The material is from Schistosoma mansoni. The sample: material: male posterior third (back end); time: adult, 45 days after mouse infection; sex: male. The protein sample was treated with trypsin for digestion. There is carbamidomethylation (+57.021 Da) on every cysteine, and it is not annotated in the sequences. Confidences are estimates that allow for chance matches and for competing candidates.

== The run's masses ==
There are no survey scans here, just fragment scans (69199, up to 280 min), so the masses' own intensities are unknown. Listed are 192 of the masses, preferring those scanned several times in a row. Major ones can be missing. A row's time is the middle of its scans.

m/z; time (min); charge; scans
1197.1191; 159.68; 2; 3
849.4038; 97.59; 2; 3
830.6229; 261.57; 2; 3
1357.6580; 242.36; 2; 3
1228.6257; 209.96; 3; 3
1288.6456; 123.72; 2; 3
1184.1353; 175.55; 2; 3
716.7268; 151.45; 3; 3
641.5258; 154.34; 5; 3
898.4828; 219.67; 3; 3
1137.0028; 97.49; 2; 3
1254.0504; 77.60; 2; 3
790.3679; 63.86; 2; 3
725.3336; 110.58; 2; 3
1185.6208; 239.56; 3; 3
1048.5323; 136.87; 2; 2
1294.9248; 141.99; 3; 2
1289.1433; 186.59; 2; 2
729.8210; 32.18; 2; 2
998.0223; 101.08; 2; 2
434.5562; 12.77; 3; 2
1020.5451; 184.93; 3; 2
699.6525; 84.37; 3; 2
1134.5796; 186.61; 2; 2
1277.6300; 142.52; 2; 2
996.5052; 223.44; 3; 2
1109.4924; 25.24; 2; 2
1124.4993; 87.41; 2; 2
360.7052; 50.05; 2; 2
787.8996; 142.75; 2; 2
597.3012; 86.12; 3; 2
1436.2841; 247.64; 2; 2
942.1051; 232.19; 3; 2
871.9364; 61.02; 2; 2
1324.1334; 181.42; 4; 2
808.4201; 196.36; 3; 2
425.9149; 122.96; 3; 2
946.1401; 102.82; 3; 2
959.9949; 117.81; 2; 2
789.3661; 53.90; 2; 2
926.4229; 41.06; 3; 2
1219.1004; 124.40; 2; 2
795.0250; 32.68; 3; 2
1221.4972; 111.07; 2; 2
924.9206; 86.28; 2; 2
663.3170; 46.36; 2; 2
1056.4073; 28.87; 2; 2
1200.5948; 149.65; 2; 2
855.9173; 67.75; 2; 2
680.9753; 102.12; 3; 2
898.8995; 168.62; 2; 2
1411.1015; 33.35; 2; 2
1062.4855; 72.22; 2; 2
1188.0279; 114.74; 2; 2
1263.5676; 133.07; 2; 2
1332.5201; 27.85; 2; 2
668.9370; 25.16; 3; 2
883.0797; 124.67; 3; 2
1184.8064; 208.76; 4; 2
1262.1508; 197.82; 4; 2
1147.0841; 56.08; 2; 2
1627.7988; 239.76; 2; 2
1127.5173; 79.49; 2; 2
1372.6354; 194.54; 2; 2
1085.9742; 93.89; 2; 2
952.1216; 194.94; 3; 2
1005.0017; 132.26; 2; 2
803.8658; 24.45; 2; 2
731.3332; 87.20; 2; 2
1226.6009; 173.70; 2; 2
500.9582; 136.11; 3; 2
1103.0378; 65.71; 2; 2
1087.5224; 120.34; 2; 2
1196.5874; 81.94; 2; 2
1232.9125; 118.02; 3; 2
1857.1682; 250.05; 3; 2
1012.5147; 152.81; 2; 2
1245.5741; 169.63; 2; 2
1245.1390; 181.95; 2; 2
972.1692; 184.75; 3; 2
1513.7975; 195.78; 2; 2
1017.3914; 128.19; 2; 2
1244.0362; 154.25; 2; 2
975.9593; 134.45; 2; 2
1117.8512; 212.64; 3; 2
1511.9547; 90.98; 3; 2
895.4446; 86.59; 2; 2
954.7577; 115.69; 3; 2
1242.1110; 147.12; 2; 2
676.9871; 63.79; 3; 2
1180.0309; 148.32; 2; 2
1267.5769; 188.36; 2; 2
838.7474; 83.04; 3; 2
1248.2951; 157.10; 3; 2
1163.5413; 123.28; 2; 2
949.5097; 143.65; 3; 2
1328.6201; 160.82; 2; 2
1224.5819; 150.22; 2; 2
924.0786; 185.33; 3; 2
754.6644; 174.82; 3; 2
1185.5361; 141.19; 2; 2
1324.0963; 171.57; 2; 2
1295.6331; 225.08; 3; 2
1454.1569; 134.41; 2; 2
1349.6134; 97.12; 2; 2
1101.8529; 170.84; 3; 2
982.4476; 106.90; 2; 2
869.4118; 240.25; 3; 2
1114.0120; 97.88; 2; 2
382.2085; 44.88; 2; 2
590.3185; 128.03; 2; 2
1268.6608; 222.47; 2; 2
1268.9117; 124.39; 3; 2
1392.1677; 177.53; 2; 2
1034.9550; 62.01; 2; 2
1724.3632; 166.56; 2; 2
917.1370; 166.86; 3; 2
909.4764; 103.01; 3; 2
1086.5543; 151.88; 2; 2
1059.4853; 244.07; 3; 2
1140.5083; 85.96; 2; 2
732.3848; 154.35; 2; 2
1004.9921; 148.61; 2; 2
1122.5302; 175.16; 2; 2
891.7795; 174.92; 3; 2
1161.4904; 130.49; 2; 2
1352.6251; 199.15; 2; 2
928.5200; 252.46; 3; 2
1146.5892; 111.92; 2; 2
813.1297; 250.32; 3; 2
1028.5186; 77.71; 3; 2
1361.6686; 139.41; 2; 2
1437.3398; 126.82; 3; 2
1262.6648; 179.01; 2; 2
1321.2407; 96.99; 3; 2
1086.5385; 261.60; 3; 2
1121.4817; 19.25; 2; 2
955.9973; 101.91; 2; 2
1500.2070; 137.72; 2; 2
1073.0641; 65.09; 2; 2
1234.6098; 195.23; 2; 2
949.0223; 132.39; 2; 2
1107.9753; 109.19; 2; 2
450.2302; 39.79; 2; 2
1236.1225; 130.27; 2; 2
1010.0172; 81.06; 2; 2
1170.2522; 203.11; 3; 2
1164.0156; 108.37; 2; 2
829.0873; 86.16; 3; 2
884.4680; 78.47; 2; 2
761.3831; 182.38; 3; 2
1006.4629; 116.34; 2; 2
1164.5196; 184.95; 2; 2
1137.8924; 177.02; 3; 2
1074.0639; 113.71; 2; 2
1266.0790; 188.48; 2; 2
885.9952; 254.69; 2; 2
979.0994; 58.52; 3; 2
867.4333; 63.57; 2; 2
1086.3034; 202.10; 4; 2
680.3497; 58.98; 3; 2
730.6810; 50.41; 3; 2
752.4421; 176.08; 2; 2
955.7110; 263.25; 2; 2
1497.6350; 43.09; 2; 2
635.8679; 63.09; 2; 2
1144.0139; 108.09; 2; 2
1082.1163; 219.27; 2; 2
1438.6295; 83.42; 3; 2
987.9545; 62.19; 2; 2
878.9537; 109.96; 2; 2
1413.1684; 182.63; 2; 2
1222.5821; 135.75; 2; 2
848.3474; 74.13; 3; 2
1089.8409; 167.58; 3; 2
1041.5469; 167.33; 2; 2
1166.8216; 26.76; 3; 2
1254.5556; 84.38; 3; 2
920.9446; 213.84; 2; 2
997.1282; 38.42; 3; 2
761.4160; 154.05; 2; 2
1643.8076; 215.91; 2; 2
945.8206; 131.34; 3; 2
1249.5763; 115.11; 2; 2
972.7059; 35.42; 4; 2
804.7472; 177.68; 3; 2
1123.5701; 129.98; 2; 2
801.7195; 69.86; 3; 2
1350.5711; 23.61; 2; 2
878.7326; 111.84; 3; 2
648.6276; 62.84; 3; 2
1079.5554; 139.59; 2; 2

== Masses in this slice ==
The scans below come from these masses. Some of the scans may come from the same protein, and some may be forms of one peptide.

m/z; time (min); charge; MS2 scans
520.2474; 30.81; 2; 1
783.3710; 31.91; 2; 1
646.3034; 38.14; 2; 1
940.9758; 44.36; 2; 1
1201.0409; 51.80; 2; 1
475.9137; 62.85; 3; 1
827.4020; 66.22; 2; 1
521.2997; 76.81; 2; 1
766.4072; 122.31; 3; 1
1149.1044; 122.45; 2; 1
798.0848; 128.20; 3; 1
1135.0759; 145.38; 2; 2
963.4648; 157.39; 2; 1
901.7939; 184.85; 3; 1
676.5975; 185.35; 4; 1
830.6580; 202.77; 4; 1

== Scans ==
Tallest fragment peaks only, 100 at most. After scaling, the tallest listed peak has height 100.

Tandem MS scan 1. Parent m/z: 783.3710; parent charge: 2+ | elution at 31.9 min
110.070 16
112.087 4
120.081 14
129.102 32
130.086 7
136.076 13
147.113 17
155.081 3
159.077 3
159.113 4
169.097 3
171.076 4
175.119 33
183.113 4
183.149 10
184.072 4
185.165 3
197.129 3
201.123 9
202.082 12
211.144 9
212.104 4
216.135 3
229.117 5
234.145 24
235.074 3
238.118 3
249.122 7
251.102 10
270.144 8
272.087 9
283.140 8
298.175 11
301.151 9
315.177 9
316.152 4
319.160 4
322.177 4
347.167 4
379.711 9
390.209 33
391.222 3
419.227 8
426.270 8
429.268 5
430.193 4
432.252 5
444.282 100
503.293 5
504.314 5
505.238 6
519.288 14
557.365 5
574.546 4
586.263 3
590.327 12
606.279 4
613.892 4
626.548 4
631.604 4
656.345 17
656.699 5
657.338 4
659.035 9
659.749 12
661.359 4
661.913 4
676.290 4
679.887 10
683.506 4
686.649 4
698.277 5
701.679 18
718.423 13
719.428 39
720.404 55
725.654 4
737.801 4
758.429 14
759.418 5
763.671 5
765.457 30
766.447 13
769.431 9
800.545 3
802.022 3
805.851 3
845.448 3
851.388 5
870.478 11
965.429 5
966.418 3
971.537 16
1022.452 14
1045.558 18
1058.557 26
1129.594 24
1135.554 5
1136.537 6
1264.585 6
Suggested sequence: SDSM[Oxidation]ASTTLHSSLGR
ID confidence: 0.90
Runners-up: -
Source protein: DUF4139 domain-containing protein (A0A5K4ENJ7)
Marked peaks: 110.07 (imm(H)); 112.09 (imm(R-NH3)); 175.12 (y1); 272.09 (b3-H2O); 432.25 (y4); 519.29 (y5); 656.35 (y6); 769.43 (y7); 870.48 (y8); 1058.56 (y10); 1129.59 (y11)

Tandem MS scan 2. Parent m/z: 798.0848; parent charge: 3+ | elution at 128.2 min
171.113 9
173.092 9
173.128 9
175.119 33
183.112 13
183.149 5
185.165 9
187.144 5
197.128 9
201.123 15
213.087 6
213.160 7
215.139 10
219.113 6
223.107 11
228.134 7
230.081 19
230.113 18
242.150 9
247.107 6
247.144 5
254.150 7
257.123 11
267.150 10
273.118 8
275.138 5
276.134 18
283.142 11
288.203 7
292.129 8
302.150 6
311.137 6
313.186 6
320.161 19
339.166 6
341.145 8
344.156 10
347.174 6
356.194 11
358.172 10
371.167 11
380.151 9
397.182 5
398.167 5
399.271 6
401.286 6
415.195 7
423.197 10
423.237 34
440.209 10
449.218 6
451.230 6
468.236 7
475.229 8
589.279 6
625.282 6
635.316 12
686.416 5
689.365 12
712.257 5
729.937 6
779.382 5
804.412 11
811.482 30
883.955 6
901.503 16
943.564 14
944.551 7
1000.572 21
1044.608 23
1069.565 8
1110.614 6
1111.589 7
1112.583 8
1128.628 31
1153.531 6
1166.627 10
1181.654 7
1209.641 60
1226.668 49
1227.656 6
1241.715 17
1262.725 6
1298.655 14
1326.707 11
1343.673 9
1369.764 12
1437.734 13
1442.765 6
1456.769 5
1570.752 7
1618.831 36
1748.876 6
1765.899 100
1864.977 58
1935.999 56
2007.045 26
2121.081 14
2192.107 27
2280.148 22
Suggested sequence: ISANAAVFYQTPPLQRPDFTR
ID confidence: 0.99
Runners-up: -
Source protein: DUF4139 domain-containing protein (A0A5K4ENJ7)
Marked peaks: 171.11 (internal AV); 173.13 (a2); 175.12 (y1); 183.11 (b2-H2O); 201.12 (b2); 213.09 (internal PD); 230.11 (internal QT); 242.15 (internal LQ); 247.14 (internal VF); 254.15 (b3-H2O); 257.12 (internal ANA); 273.12 (internal SAN); 283.14 (internal FY-CO); 292.13 (internal YQ); 311.14 (internal FY); 344.16 (internal SANA); 356.19 (internal NAAV); 423.24 (y3); 440.21 (b5-NH3); 451.23 (y7-H2O++); 635.32 (y5); 1111.59 (y9-H2O); 1112.58 (y9-NH3); 1209.64 (y10-NH3); 1226.67 (y10); 1343.67 (b13-NH3); 1618.83 (y13); 1748.88 (y14-NH3); 1765.90 (y14); 1864.98 (y15); 1936.00 (y16); 2007.05 (y17); 2121.08 (y18); 2192.11 (y19)

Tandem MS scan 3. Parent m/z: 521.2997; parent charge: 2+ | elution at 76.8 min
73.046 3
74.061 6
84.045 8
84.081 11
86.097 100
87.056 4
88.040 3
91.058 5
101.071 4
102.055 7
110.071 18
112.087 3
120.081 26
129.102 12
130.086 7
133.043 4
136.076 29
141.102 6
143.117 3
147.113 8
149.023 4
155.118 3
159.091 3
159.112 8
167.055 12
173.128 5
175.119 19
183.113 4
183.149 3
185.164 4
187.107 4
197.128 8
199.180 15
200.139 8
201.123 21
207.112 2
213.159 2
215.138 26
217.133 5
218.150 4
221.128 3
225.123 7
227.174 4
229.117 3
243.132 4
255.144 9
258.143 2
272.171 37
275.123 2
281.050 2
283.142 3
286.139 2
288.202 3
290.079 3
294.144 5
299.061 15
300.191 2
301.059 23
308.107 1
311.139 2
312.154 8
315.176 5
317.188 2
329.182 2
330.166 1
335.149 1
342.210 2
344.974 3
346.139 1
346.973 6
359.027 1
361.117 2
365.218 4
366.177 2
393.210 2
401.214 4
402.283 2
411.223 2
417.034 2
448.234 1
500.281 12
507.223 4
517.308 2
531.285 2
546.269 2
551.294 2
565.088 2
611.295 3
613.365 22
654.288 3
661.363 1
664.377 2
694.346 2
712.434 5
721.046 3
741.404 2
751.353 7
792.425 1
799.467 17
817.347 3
Suggested sequence: ELSVLVEPR
ID confidence: 0.99
Runners-up: -
Source protein: DUF4139 domain-containing protein (A0A5K4ENJ7)
Marked peaks: 84.05 (imm(E-H2O)); 86.10 (imm(L/I)); 102.06 (a1); 112.09 (imm(R-NH3)); 175.12 (y1); 215.14 (a2); 225.12 (b2-H2O); 243.13 (b2); 255.14 (y2-NH3); 272.17 (y2); 300.19 (internal LSV); 312.15 (b3-H2O); 330.17 (b3); 401.21 (y3); 411.22 (b4-H2O); 500.28 (y4); 613.37 (y5); 712.43 (y6); 799.47 (y7)

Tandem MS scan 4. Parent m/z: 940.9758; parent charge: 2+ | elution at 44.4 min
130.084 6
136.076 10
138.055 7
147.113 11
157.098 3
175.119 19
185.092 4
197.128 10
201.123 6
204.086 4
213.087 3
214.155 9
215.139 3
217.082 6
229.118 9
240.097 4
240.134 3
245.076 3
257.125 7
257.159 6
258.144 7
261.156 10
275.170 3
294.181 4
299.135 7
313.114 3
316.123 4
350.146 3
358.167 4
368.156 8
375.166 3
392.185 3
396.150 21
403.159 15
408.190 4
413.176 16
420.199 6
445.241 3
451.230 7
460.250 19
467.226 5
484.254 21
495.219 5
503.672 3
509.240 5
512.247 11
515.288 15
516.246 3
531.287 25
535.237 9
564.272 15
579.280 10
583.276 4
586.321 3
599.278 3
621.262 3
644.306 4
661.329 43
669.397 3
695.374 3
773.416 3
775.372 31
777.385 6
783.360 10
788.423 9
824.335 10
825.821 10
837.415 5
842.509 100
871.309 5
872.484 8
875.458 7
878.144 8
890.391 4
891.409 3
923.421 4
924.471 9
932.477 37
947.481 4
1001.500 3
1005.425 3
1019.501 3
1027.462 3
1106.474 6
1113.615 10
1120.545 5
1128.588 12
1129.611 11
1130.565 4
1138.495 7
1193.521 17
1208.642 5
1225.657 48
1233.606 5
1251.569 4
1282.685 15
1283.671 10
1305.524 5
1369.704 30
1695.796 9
Suggested sequence: PSGGNVSGPPVGSGTVAGQQK
ID confidence: 0.99
Runners-up: -
Source protein: DUF4139 domain-containing protein (A0A5K4ENJ7)
Marked peaks: 130.08 (y1-NH3); 147.11 (y1); 157.10 (a2); 185.09 (b2); 257.13 (internal AGQ); 257.16 (y2-H2O); 258.14 (y2-NH3); 275.17 (y2); 294.18 (internal PPV); 299.14 (b4); 316.12 (internal SGGN); 396.15 (b5-NH3); 413.18 (b5); 460.25 (y4); 495.22 (b6-NH3); 512.25 (b6); 531.29 (y5); 599.28 (b7); 788.42 (y8); 875.46 (y9); 932.48 (y10); 1128.59 (y12); 1225.66 (y13); 1282.69 (y14); 1369.70 (y15)

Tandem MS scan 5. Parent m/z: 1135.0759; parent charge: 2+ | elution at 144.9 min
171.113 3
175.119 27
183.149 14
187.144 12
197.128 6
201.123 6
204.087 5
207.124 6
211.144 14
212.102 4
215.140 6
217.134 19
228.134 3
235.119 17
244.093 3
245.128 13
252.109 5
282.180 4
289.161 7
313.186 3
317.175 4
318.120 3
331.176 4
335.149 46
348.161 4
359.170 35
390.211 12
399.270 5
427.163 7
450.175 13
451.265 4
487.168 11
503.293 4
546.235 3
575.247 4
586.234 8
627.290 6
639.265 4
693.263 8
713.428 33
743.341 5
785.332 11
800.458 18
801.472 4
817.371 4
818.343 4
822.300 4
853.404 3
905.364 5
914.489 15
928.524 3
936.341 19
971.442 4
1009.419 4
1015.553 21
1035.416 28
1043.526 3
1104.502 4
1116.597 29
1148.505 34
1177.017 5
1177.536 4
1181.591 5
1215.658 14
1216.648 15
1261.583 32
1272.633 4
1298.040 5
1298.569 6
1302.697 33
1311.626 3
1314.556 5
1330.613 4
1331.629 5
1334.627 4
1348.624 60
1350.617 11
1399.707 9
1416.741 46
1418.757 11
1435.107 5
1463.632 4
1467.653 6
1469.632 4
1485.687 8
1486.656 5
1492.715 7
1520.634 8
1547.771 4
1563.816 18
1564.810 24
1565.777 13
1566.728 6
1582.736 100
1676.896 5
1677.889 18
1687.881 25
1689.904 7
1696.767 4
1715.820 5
Suggested sequence: TLGSSM[Oxidation]LFNSVTSQSPLLTNR
ID confidence: 0.99
Runners-up: -
Source protein: DUF4139 domain-containing protein (A0A5K4ENJ7)
Marked peaks: 175.12 (y1); 187.14 (a2); 197.13 (b2-H2O); 215.14 (b2); 289.16 (y2); 390.21 (y3); 503.29 (y4); 575.25 (b6-H2O); 713.43 (y6); 800.46 (y7); 853.40 (b8); 928.52 (y8); 1015.55 (y9); 1116.60 (y10); 1215.66 (y11); 1302.70 (y12); 1399.71 (y13-NH3); 1416.74 (y13); 1563.82 (y14); 1564.81 (y14 isotope); 1676.90 (y15)

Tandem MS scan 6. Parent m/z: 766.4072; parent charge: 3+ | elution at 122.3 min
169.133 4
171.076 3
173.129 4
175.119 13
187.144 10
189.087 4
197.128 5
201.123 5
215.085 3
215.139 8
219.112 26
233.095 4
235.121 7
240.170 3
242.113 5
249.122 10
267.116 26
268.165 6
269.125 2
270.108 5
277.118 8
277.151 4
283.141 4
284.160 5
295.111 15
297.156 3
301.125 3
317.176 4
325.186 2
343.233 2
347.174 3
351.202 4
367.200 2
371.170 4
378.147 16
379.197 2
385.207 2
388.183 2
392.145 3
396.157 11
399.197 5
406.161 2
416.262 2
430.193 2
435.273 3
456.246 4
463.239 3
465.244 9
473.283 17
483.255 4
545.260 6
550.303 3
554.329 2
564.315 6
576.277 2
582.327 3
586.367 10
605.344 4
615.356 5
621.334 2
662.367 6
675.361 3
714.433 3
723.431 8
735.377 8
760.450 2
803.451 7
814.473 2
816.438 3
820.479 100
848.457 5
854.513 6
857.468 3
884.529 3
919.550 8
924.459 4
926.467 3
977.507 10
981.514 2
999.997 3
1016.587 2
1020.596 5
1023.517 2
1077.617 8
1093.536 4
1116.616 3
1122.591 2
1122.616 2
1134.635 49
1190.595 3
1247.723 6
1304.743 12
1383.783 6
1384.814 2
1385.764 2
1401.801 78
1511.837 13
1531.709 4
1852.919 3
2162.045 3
Suggested sequence: YMTLSTAQPGIGGTVPHLGIQR
ID confidence: 0.99
Runners-up: -
Source protein: DUF4139 domain-containing protein (A0A5K4ENJ7)
Marked peaks: 169.13 (internal VP-CO); 171.08 (internal ST-H2O); 173.13 (internal LS-CO); 175.12 (y1); 187.14 (internal TL-CO); 189.09 (internal ST); 197.13 (internal VP); 201.12 (internal LS); 215.09 (internal MT-H2O); 215.14 (internal TL); 233.10 (internal MT); 235.12 (internal PH); 267.12 (a2); 268.17 (internal PGI); 283.14 (internal QPG); 295.11 (b2); 297.16 (internal AQP); 325.19 (internal PGIG); 378.15 (b3-H2O); 388.18 (internal STAQ); 396.16 (b3); 416.26 (y3); 473.28 (y4); 483.26 (internal PGIGGT); 586.37 (y5); 615.36 (y12-H2O++); 723.43 (y6); 803.45 (y7-NH3); 820.48 (y7); 919.55 (y8); 1020.60 (y9); 1077.62 (y10); 1134.64 (y11); 1247.72 (y12); 1304.74 (y13); 1383.78 (y14-H2O); 1401.80 (y14); 1511.84 (y15-H2O)

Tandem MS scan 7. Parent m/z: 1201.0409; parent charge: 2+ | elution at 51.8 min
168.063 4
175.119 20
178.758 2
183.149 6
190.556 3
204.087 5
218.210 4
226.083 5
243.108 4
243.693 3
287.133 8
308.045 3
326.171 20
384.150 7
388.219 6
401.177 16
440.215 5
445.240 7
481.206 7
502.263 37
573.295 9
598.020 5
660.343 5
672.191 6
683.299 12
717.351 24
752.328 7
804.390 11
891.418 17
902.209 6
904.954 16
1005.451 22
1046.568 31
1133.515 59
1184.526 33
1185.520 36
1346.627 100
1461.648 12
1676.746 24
Suggested sequence: TGQNPIDGGTNGGVGANSSGSAGGGPSK
ID confidence: 0.90
Runners-up: -
Source protein: DUF4139 domain-containing protein (A0A5K4ENJ7)
Marked peaks: 243.11 (internal QN); 287.13 (b3); 326.17 (internal PID); 384.15 (b4-NH3); 388.22 (y4); 401.18 (b4); 440.22 (internal NPID); 445.24 (y5); 481.21 (b5-NH3); 502.26 (y6); 573.30 (y7); 660.34 (y8); 717.35 (y9); 804.39 (y10); 891.42 (y11); 1005.45 (y12); 1133.52 (y14); 1346.63 (y17)

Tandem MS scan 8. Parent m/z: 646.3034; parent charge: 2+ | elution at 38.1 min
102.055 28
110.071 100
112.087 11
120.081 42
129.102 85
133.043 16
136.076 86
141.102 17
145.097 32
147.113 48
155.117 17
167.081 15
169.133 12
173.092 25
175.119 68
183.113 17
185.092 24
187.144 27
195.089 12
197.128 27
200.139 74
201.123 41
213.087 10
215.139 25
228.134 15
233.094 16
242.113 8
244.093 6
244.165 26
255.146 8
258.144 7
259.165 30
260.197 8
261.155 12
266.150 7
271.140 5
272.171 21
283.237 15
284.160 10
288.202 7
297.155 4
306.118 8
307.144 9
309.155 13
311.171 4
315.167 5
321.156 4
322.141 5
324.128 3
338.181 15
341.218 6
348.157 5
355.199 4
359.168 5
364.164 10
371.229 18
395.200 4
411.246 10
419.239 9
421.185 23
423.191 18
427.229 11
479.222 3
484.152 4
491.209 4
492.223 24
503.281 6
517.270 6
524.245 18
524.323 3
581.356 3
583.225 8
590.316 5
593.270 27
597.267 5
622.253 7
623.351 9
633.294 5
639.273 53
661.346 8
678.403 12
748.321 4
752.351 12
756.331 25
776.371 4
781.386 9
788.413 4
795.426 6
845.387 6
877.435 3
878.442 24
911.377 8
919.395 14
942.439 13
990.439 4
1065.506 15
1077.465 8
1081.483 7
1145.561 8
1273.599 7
Suggested sequence: LTSAYYTAGGCK
ID confidence: 0.99
Runners-up: -
Source protein: Nocturnin (A0A3Q0KJY7)
Marked peaks: 129.10 (y1-H2O); 133.04 (imm(C(cam))); 136.08 (imm(Y)); 147.11 (y1); 187.14 (a2); 197.13 (b2-H2O); 215.14 (b2); 284.16 (b3-H2O); 307.14 (y2); 322.14 (internal SAY); 355.20 (b4-H2O); 364.16 (y3); 421.19 (y4); 492.22 (y5); 593.27 (y6); 756.33 (y7); 919.40 (y8); 990.44 (y9); 1077.47 (y10)

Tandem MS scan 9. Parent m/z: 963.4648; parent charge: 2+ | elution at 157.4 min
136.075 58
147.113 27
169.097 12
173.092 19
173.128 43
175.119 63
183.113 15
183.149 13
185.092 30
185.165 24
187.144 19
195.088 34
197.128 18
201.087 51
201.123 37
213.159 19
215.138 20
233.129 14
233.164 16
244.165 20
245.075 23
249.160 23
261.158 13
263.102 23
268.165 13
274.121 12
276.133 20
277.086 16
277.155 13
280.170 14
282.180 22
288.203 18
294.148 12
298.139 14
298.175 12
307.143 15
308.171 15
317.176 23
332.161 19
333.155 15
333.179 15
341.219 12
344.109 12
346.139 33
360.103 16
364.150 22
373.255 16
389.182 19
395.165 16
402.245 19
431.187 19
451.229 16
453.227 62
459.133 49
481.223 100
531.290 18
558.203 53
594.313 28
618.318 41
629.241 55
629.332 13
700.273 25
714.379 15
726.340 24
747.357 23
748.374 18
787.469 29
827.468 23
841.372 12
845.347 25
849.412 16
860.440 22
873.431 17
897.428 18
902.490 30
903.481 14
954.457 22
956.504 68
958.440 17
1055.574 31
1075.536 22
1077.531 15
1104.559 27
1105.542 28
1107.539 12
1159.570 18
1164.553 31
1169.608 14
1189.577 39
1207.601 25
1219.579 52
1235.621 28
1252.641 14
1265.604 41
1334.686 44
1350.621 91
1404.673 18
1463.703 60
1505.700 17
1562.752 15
Suggested sequence: FDTVLMDTTEELEQVR
ID confidence: 0.99
Runners-up: -
Source protein: DUF4139 domain-containing protein (A0A5K4ENJ7)
Marked peaks: 175.12 (y1); 263.10 (b2); 346.14 (b3-H2O); 364.15 (b3); 402.25 (y3); 531.29 (y4); 954.46 (prec-H2O++); 1104.56 (y9); 1219.58 (y10); 1350.62 (y11); 1463.70 (y12)

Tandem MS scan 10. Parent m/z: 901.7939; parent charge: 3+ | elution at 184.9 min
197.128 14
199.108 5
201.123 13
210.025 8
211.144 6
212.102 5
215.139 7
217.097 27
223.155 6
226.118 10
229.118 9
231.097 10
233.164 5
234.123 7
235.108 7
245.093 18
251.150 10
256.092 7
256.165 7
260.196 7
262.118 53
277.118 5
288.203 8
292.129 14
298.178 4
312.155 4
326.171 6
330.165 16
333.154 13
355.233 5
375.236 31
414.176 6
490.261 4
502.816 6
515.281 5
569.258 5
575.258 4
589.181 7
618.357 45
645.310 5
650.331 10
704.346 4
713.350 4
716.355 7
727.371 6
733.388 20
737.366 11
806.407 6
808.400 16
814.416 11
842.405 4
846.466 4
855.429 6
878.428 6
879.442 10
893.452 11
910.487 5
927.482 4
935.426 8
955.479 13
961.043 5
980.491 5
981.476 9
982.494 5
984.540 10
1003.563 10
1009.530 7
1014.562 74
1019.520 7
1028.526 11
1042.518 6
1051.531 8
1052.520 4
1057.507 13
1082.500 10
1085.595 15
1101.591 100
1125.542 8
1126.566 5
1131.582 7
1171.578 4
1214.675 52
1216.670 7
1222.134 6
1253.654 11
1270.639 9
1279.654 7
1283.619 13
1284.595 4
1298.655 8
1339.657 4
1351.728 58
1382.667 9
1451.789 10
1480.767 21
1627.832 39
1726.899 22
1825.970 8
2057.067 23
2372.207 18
Suggested sequence: FNASDITEVVFEHLSPAIDKDSIR
ID confidence: 0.99
Runners-up: -
Source protein: DUF4139 domain-containing protein (A0A5K4ENJ7)
Marked peaks: 197.13 (internal IT-H2O); 201.12 (internal LS); 215.14 (internal IT); 223.16 (internal HL-CO); 229.12 (internal DI); 231.10 (internal TE); 234.12 (a2); 245.09 (b2-NH3); 251.15 (internal HL); 262.12 (b2); 277.12 (internal FE); 288.20 (y2); 298.18 (internal LSP); 312.16 (internal DIT-H2O); 330.17 (internal DIT); 333.15 (b3); 375.24 (y3); 414.18 (internal FEH); 490.26 (y4); 618.36 (y5); 716.36 (y6-NH3); 733.39 (y6); 814.42 (y14++); 846.47 (y7); 1014.56 (y9); 1019.52 (y18-H2O++); 1028.53 (y18++); 1101.59 (y10); 1214.68 (y11); 1351.73 (y12); 1480.77 (y13); 1627.83 (y14); 1726.90 (y15); 1825.97 (y16)

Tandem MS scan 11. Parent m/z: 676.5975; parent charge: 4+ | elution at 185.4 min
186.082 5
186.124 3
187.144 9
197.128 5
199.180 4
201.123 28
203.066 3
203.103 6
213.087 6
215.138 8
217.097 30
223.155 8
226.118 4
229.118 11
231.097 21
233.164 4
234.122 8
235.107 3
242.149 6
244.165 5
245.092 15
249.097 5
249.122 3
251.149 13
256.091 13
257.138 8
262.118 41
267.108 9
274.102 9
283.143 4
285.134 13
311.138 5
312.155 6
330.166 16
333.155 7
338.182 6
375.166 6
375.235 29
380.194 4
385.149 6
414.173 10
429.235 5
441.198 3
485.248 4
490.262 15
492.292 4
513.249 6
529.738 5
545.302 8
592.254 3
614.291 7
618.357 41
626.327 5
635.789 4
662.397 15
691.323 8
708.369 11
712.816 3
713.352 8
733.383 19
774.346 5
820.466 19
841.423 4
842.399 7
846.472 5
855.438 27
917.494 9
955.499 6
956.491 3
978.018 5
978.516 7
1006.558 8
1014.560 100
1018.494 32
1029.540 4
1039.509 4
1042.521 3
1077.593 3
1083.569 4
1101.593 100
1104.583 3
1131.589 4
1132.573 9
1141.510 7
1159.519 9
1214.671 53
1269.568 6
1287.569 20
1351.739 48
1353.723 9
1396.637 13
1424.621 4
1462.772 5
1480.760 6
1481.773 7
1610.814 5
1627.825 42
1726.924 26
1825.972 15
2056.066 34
The same neutral mass as scan 10, in a different charge state. The peaks in common include that scan's y9, y10, y11, y12, y13, y14, y15 and y16.
Suggested sequence: FNASDITEVVFEHLSPAIDKDSIR
ID confidence: 0.99
Runners-up: -
Source protein: DUF4139 domain-containing protein (A0A5K4ENJ7)
Marked peaks: 187.14 (internal IT-CO); 197.13 (internal IT-H2O); 201.12 (internal LS); 203.07 (internal SD); 203.10 (internal TE-CO); 213.09 (internal TE-H2O); 215.14 (internal IT); 223.16 (internal HL-CO); 229.12 (internal DI); 231.10 (internal TE); 234.12 (a2); 245.09 (b2-NH3); 249.10 (internal EH-H2O); 251.15 (internal HL); 256.09 (internal ASD-H2O); 262.12 (b2); 267.11 (internal EH); 274.10 (internal ASD); 312.16 (internal DIT-H2O); 330.17 (internal DIT); 333.16 (b3); 338.18 (internal HLS); 375.24 (y3); 380.19 (internal EHL); 429.24 (internal TEVV); 490.26 (y4); 513.25 (internal VFEH); 618.36 (y5); 733.38 (y6); 846.47 (y7); 855.44 (y15-NH3++); 917.49 (y8); 978.02 (y17++); 978.52 (y17++ isotope); 1014.56 (y9); 1083.57 (y10-H2O); 1101.59 (y10); 1214.67 (y11); 1351.74 (y12); 1462.77 (y13-H2O); 1480.76 (y13); 1481.77 (y13 isotope); 1610.81 (y14-NH3); 1627.83 (y14); 1726.92 (y15); 1825.97 (y16); 2056.07 (y18)

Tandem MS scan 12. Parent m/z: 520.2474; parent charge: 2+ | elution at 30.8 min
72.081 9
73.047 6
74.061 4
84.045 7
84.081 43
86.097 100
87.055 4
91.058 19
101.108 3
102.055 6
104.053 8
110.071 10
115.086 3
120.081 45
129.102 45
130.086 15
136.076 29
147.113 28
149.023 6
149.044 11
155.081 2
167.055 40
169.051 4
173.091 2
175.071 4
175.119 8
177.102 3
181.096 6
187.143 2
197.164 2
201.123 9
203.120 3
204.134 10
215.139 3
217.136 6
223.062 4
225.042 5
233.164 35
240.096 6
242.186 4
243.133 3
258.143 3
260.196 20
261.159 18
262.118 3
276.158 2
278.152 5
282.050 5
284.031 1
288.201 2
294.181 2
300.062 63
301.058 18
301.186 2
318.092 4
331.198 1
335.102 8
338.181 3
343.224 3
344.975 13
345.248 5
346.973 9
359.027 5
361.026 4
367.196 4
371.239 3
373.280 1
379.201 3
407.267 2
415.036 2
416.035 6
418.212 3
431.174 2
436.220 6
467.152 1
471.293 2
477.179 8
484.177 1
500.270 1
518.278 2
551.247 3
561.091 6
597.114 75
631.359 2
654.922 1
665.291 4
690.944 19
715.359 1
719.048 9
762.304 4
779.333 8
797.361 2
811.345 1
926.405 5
Suggested sequence: IFNNDGTMK
ID confidence: 0.99
Runners-up: -
Source protein: DUF4139 domain-containing protein (A0A5K4ENJ7)
Marked peaks: 74.06 (imm(T)); 84.08 (imm(K-NH3)); 86.10 (imm(L/I)); 87.06 (imm(N)); 101.11 (imm(K)); 104.05 (imm(M)); 120.08 (imm(F)); 129.10 (y1-H2O); 130.09 (y1-NH3); 147.11 (y1); 233.16 (a2); 261.16 (b2); 278.15 (y2); 379.20 (y3); 418.21 (y4-H2O); 436.22 (y4); 551.25 (y5); 665.29 (y6); 762.30 (y7-NH3); 779.33 (y7); 926.41 (y8)

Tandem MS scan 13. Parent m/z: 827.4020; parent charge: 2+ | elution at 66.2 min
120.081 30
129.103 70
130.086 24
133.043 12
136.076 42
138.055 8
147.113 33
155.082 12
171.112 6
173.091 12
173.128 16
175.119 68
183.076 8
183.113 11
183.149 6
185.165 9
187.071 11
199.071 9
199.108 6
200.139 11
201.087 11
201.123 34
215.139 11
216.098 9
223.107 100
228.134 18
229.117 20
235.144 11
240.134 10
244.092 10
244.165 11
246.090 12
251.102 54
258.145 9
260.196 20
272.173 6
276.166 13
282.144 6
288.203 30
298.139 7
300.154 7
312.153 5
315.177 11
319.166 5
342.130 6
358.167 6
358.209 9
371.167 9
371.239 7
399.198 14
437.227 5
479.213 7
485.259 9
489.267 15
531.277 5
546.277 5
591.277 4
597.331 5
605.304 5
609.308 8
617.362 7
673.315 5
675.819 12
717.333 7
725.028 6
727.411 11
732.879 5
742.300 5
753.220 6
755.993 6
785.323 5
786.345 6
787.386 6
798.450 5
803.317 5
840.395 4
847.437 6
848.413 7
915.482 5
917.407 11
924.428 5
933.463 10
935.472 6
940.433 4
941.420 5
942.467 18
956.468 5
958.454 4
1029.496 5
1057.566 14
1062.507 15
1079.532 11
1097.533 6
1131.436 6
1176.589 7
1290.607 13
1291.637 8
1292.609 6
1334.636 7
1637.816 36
Suggested sequence: SYIDLENSDKNDLK
ID confidence: 0.99
Runners-up: -
Source protein: Nocturnin (A0A3Q0KJY7)
Marked peaks: 129.10 (y1-H2O); 130.09 (y1-NH3); 136.08 (imm(Y)); 147.11 (y1); 223.11 (a2); 251.10 (b2); 260.20 (y2); 479.21 (b4); 489.27 (y4); 617.36 (y5); 933.46 (y8); 1062.51 (y9); 1290.61 (y11)

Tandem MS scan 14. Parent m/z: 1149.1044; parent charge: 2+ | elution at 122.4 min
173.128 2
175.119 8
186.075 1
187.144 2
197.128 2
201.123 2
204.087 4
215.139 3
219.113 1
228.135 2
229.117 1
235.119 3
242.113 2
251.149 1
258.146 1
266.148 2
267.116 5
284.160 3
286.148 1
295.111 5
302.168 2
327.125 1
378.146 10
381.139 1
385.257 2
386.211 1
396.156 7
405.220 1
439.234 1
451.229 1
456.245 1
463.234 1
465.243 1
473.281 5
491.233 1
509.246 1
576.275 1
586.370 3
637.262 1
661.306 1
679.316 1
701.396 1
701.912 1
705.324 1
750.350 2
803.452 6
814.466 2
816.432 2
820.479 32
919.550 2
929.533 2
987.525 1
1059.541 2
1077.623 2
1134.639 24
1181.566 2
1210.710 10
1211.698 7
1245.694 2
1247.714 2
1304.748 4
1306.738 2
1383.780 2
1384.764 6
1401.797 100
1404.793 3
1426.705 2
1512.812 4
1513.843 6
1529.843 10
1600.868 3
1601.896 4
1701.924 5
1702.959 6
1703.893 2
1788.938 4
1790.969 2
The same neutral mass as scan 6, at another charge and at about the same time. Recurring here: that scan's y5, y7, y8, y10, y11, y12, y13 and y14.
Suggested sequence: YMTLSTAQPGIGGTVPHLGIQR
ID confidence: 0.99
Runners-up: -
Source protein: DUF4139 domain-containing protein (A0A5K4ENJ7)
Marked peaks: 173.13 (internal LS-CO); 175.12 (y1); 187.14 (internal TL-CO); 197.13 (internal VP); 201.12 (internal LS); 215.14 (internal TL); 228.14 (internal GIG); 235.12 (internal PH); 251.15 (internal HL); 258.15 (internal GTV); 267.12 (a2); 284.16 (internal TLS-H2O); 286.15 (y2-NH3); 295.11 (b2); 302.17 (internal TLS); 378.15 (b3-H2O); 396.16 (b3); 473.28 (y4); 491.23 (b4-H2O); 509.25 (b4); 586.37 (y5); 679.32 (b6-H2O); 701.40 (y14++); 750.35 (b7-H2O); 803.45 (y7-NH3); 820.48 (y7); 919.55 (y8); 1077.62 (y10); 1134.64 (y11); 1247.71 (y12); 1304.75 (y13); 1383.78 (y14-H2O); 1384.76 (y14-NH3); 1401.80 (y14); 1512.81 (y15-NH3); 1529.84 (y15); 1600.87 (y16); 1701.92 (y17); 1788.94 (y18)

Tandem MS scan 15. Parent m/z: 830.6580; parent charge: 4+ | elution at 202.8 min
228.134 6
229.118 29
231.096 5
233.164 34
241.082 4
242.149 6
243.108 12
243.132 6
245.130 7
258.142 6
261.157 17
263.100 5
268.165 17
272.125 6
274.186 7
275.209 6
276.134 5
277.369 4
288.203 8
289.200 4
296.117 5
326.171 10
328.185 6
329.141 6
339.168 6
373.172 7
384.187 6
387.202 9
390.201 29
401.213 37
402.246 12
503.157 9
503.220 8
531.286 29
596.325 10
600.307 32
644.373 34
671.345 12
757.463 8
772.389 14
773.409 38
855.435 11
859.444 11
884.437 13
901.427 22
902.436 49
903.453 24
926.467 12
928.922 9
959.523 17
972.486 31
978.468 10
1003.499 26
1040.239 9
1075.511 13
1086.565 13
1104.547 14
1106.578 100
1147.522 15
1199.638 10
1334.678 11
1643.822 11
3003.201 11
Against scan 9, this peptide measures about 1393.69 Da heavier. Recurring here: that scan's y3, y4 and y9.
Suggested sequence: FLEIYKDEAERFDTVLMDTTEELEQVR
ID confidence: 0.90
Runners-up: -
Source protein: DUF4139 domain-containing protein (A0A5K4ENJ7)
Marked peaks: 233.16 (a2); 261.16 (b2); 274.19 (y2); 373.17 (internal KDE); 387.20 (y6++); 390.20 (b3); 402.25 (y3); 531.29 (y4); 644.37 (y5); 773.41 (y6); 884.44 (y7-H2O); 902.44 (y7); 1003.50 (y8); 1104.55 (y9)

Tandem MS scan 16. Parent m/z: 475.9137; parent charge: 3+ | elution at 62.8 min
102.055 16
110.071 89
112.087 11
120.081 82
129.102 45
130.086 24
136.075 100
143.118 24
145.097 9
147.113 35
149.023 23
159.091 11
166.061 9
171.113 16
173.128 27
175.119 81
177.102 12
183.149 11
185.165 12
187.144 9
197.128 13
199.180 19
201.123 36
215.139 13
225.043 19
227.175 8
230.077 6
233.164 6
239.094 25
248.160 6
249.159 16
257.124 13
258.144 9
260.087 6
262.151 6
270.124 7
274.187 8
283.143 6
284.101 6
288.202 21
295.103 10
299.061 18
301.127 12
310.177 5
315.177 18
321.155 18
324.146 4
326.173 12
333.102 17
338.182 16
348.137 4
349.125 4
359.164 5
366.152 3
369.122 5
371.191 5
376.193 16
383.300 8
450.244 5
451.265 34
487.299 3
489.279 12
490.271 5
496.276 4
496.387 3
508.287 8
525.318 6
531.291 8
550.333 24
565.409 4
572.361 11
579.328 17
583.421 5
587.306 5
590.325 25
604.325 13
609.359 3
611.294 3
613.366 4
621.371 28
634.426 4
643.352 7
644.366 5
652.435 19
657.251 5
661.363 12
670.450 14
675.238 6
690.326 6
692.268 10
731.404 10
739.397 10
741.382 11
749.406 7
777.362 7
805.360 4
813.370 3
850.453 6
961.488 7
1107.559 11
Suggested sequence: NNHGPDGLAVIYR
ID confidence: 0.99
Runners-up: -
Source protein: Nocturnin (A0A3Q0KJY7)
Marked peaks: 110.07 (imm(H)); 112.09 (imm(R-NH3)); 136.08 (imm(Y)); 175.12 (y1); 321.16 (y2-NH3); 338.18 (y2); 348.14 (b3-H2O); 349.13 (b3-NH3); 366.15 (b3); 451.27 (y3); 550.33 (y4); 621.37 (y5); 692.27 (b7); 777.36 (a8); 805.36 (b8)

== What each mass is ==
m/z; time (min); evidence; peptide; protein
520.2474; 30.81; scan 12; IFNNDGTMK; DUF4139 domain-containing protein (A0A5K4ENJ7)
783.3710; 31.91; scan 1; SDSM[Oxidation]ASTTLHSSLGR; DUF4139 domain-containing protein (A0A5K4ENJ7)
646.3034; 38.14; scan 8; LTSAYYTAGGCK; Nocturnin (A0A3Q0KJY7)
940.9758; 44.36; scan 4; PSGGNVSGPPVGSGTVAGQQK; DUF4139 domain-containing protein (A0A5K4ENJ7)
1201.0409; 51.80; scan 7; TGQNPIDGGTNGGVGANSSGSAGGGPSK; DUF4139 domain-containing protein (A0A5K4ENJ7)
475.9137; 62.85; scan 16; NNHGPDGLAVIYR; Nocturnin (A0A3Q0KJY7)
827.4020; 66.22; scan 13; SYIDLENSDKNDLK; Nocturnin (A0A3Q0KJY7)
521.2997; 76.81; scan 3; ELSVLVEPR; DUF4139 domain-containing protein (A0A5K4ENJ7)
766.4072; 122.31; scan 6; YMTLSTAQPGIGGTVPHLGIQR; DUF4139 domain-containing protein (A0A5K4ENJ7)
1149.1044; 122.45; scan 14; YMTLSTAQPGIGGTVPHLGIQR; DUF4139 domain-containing protein (A0A5K4ENJ7)
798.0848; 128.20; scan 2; ISANAAVFYQTPPLQRPDFTR; DUF4139 domain-containing protein (A0A5K4ENJ7)
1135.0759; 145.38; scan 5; TLGSSM[Oxidation]LFNSVTSQSPLLTNR; DUF4139 domain-containing protein (A0A5K4ENJ7)
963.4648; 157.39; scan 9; FDTVLMDTTEELEQVR; DUF4139 domain-containing protein (A0A5K4ENJ7)
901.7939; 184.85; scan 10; FNASDITEVVFEHLSPAIDKDSIR; DUF4139 domain-containing protein (A0A5K4ENJ7)
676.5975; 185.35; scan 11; FNASDITEVVFEHLSPAIDKDSIR; DUF4139 domain-containing protein (A0A5K4ENJ7)
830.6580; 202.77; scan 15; FLEIYKDEAERFDTVLMDTTEELEQVR; DUF4139 domain-containing protein (A0A5K4ENJ7)

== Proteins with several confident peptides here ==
- Scans 1, 2, 3, 4, 5, 6, 7, 9, 10, 11, 12, 14 and 15: 11 peptides of DUF4139 domain-containing protein (A0A5K4ENJ7). These scans cover residues 230-250, 258-285, 328-351, 500-526, 550-558, 584-592, 611-632, 766-786, 817-831 and 886-906 of its 1148 residues.
- Scans 8, 13 and 16: 3 peptides of Nocturnin (A0A3Q0KJY7). These scans cover residues 14-27, 116-128 and 251-262 of its 338 residues.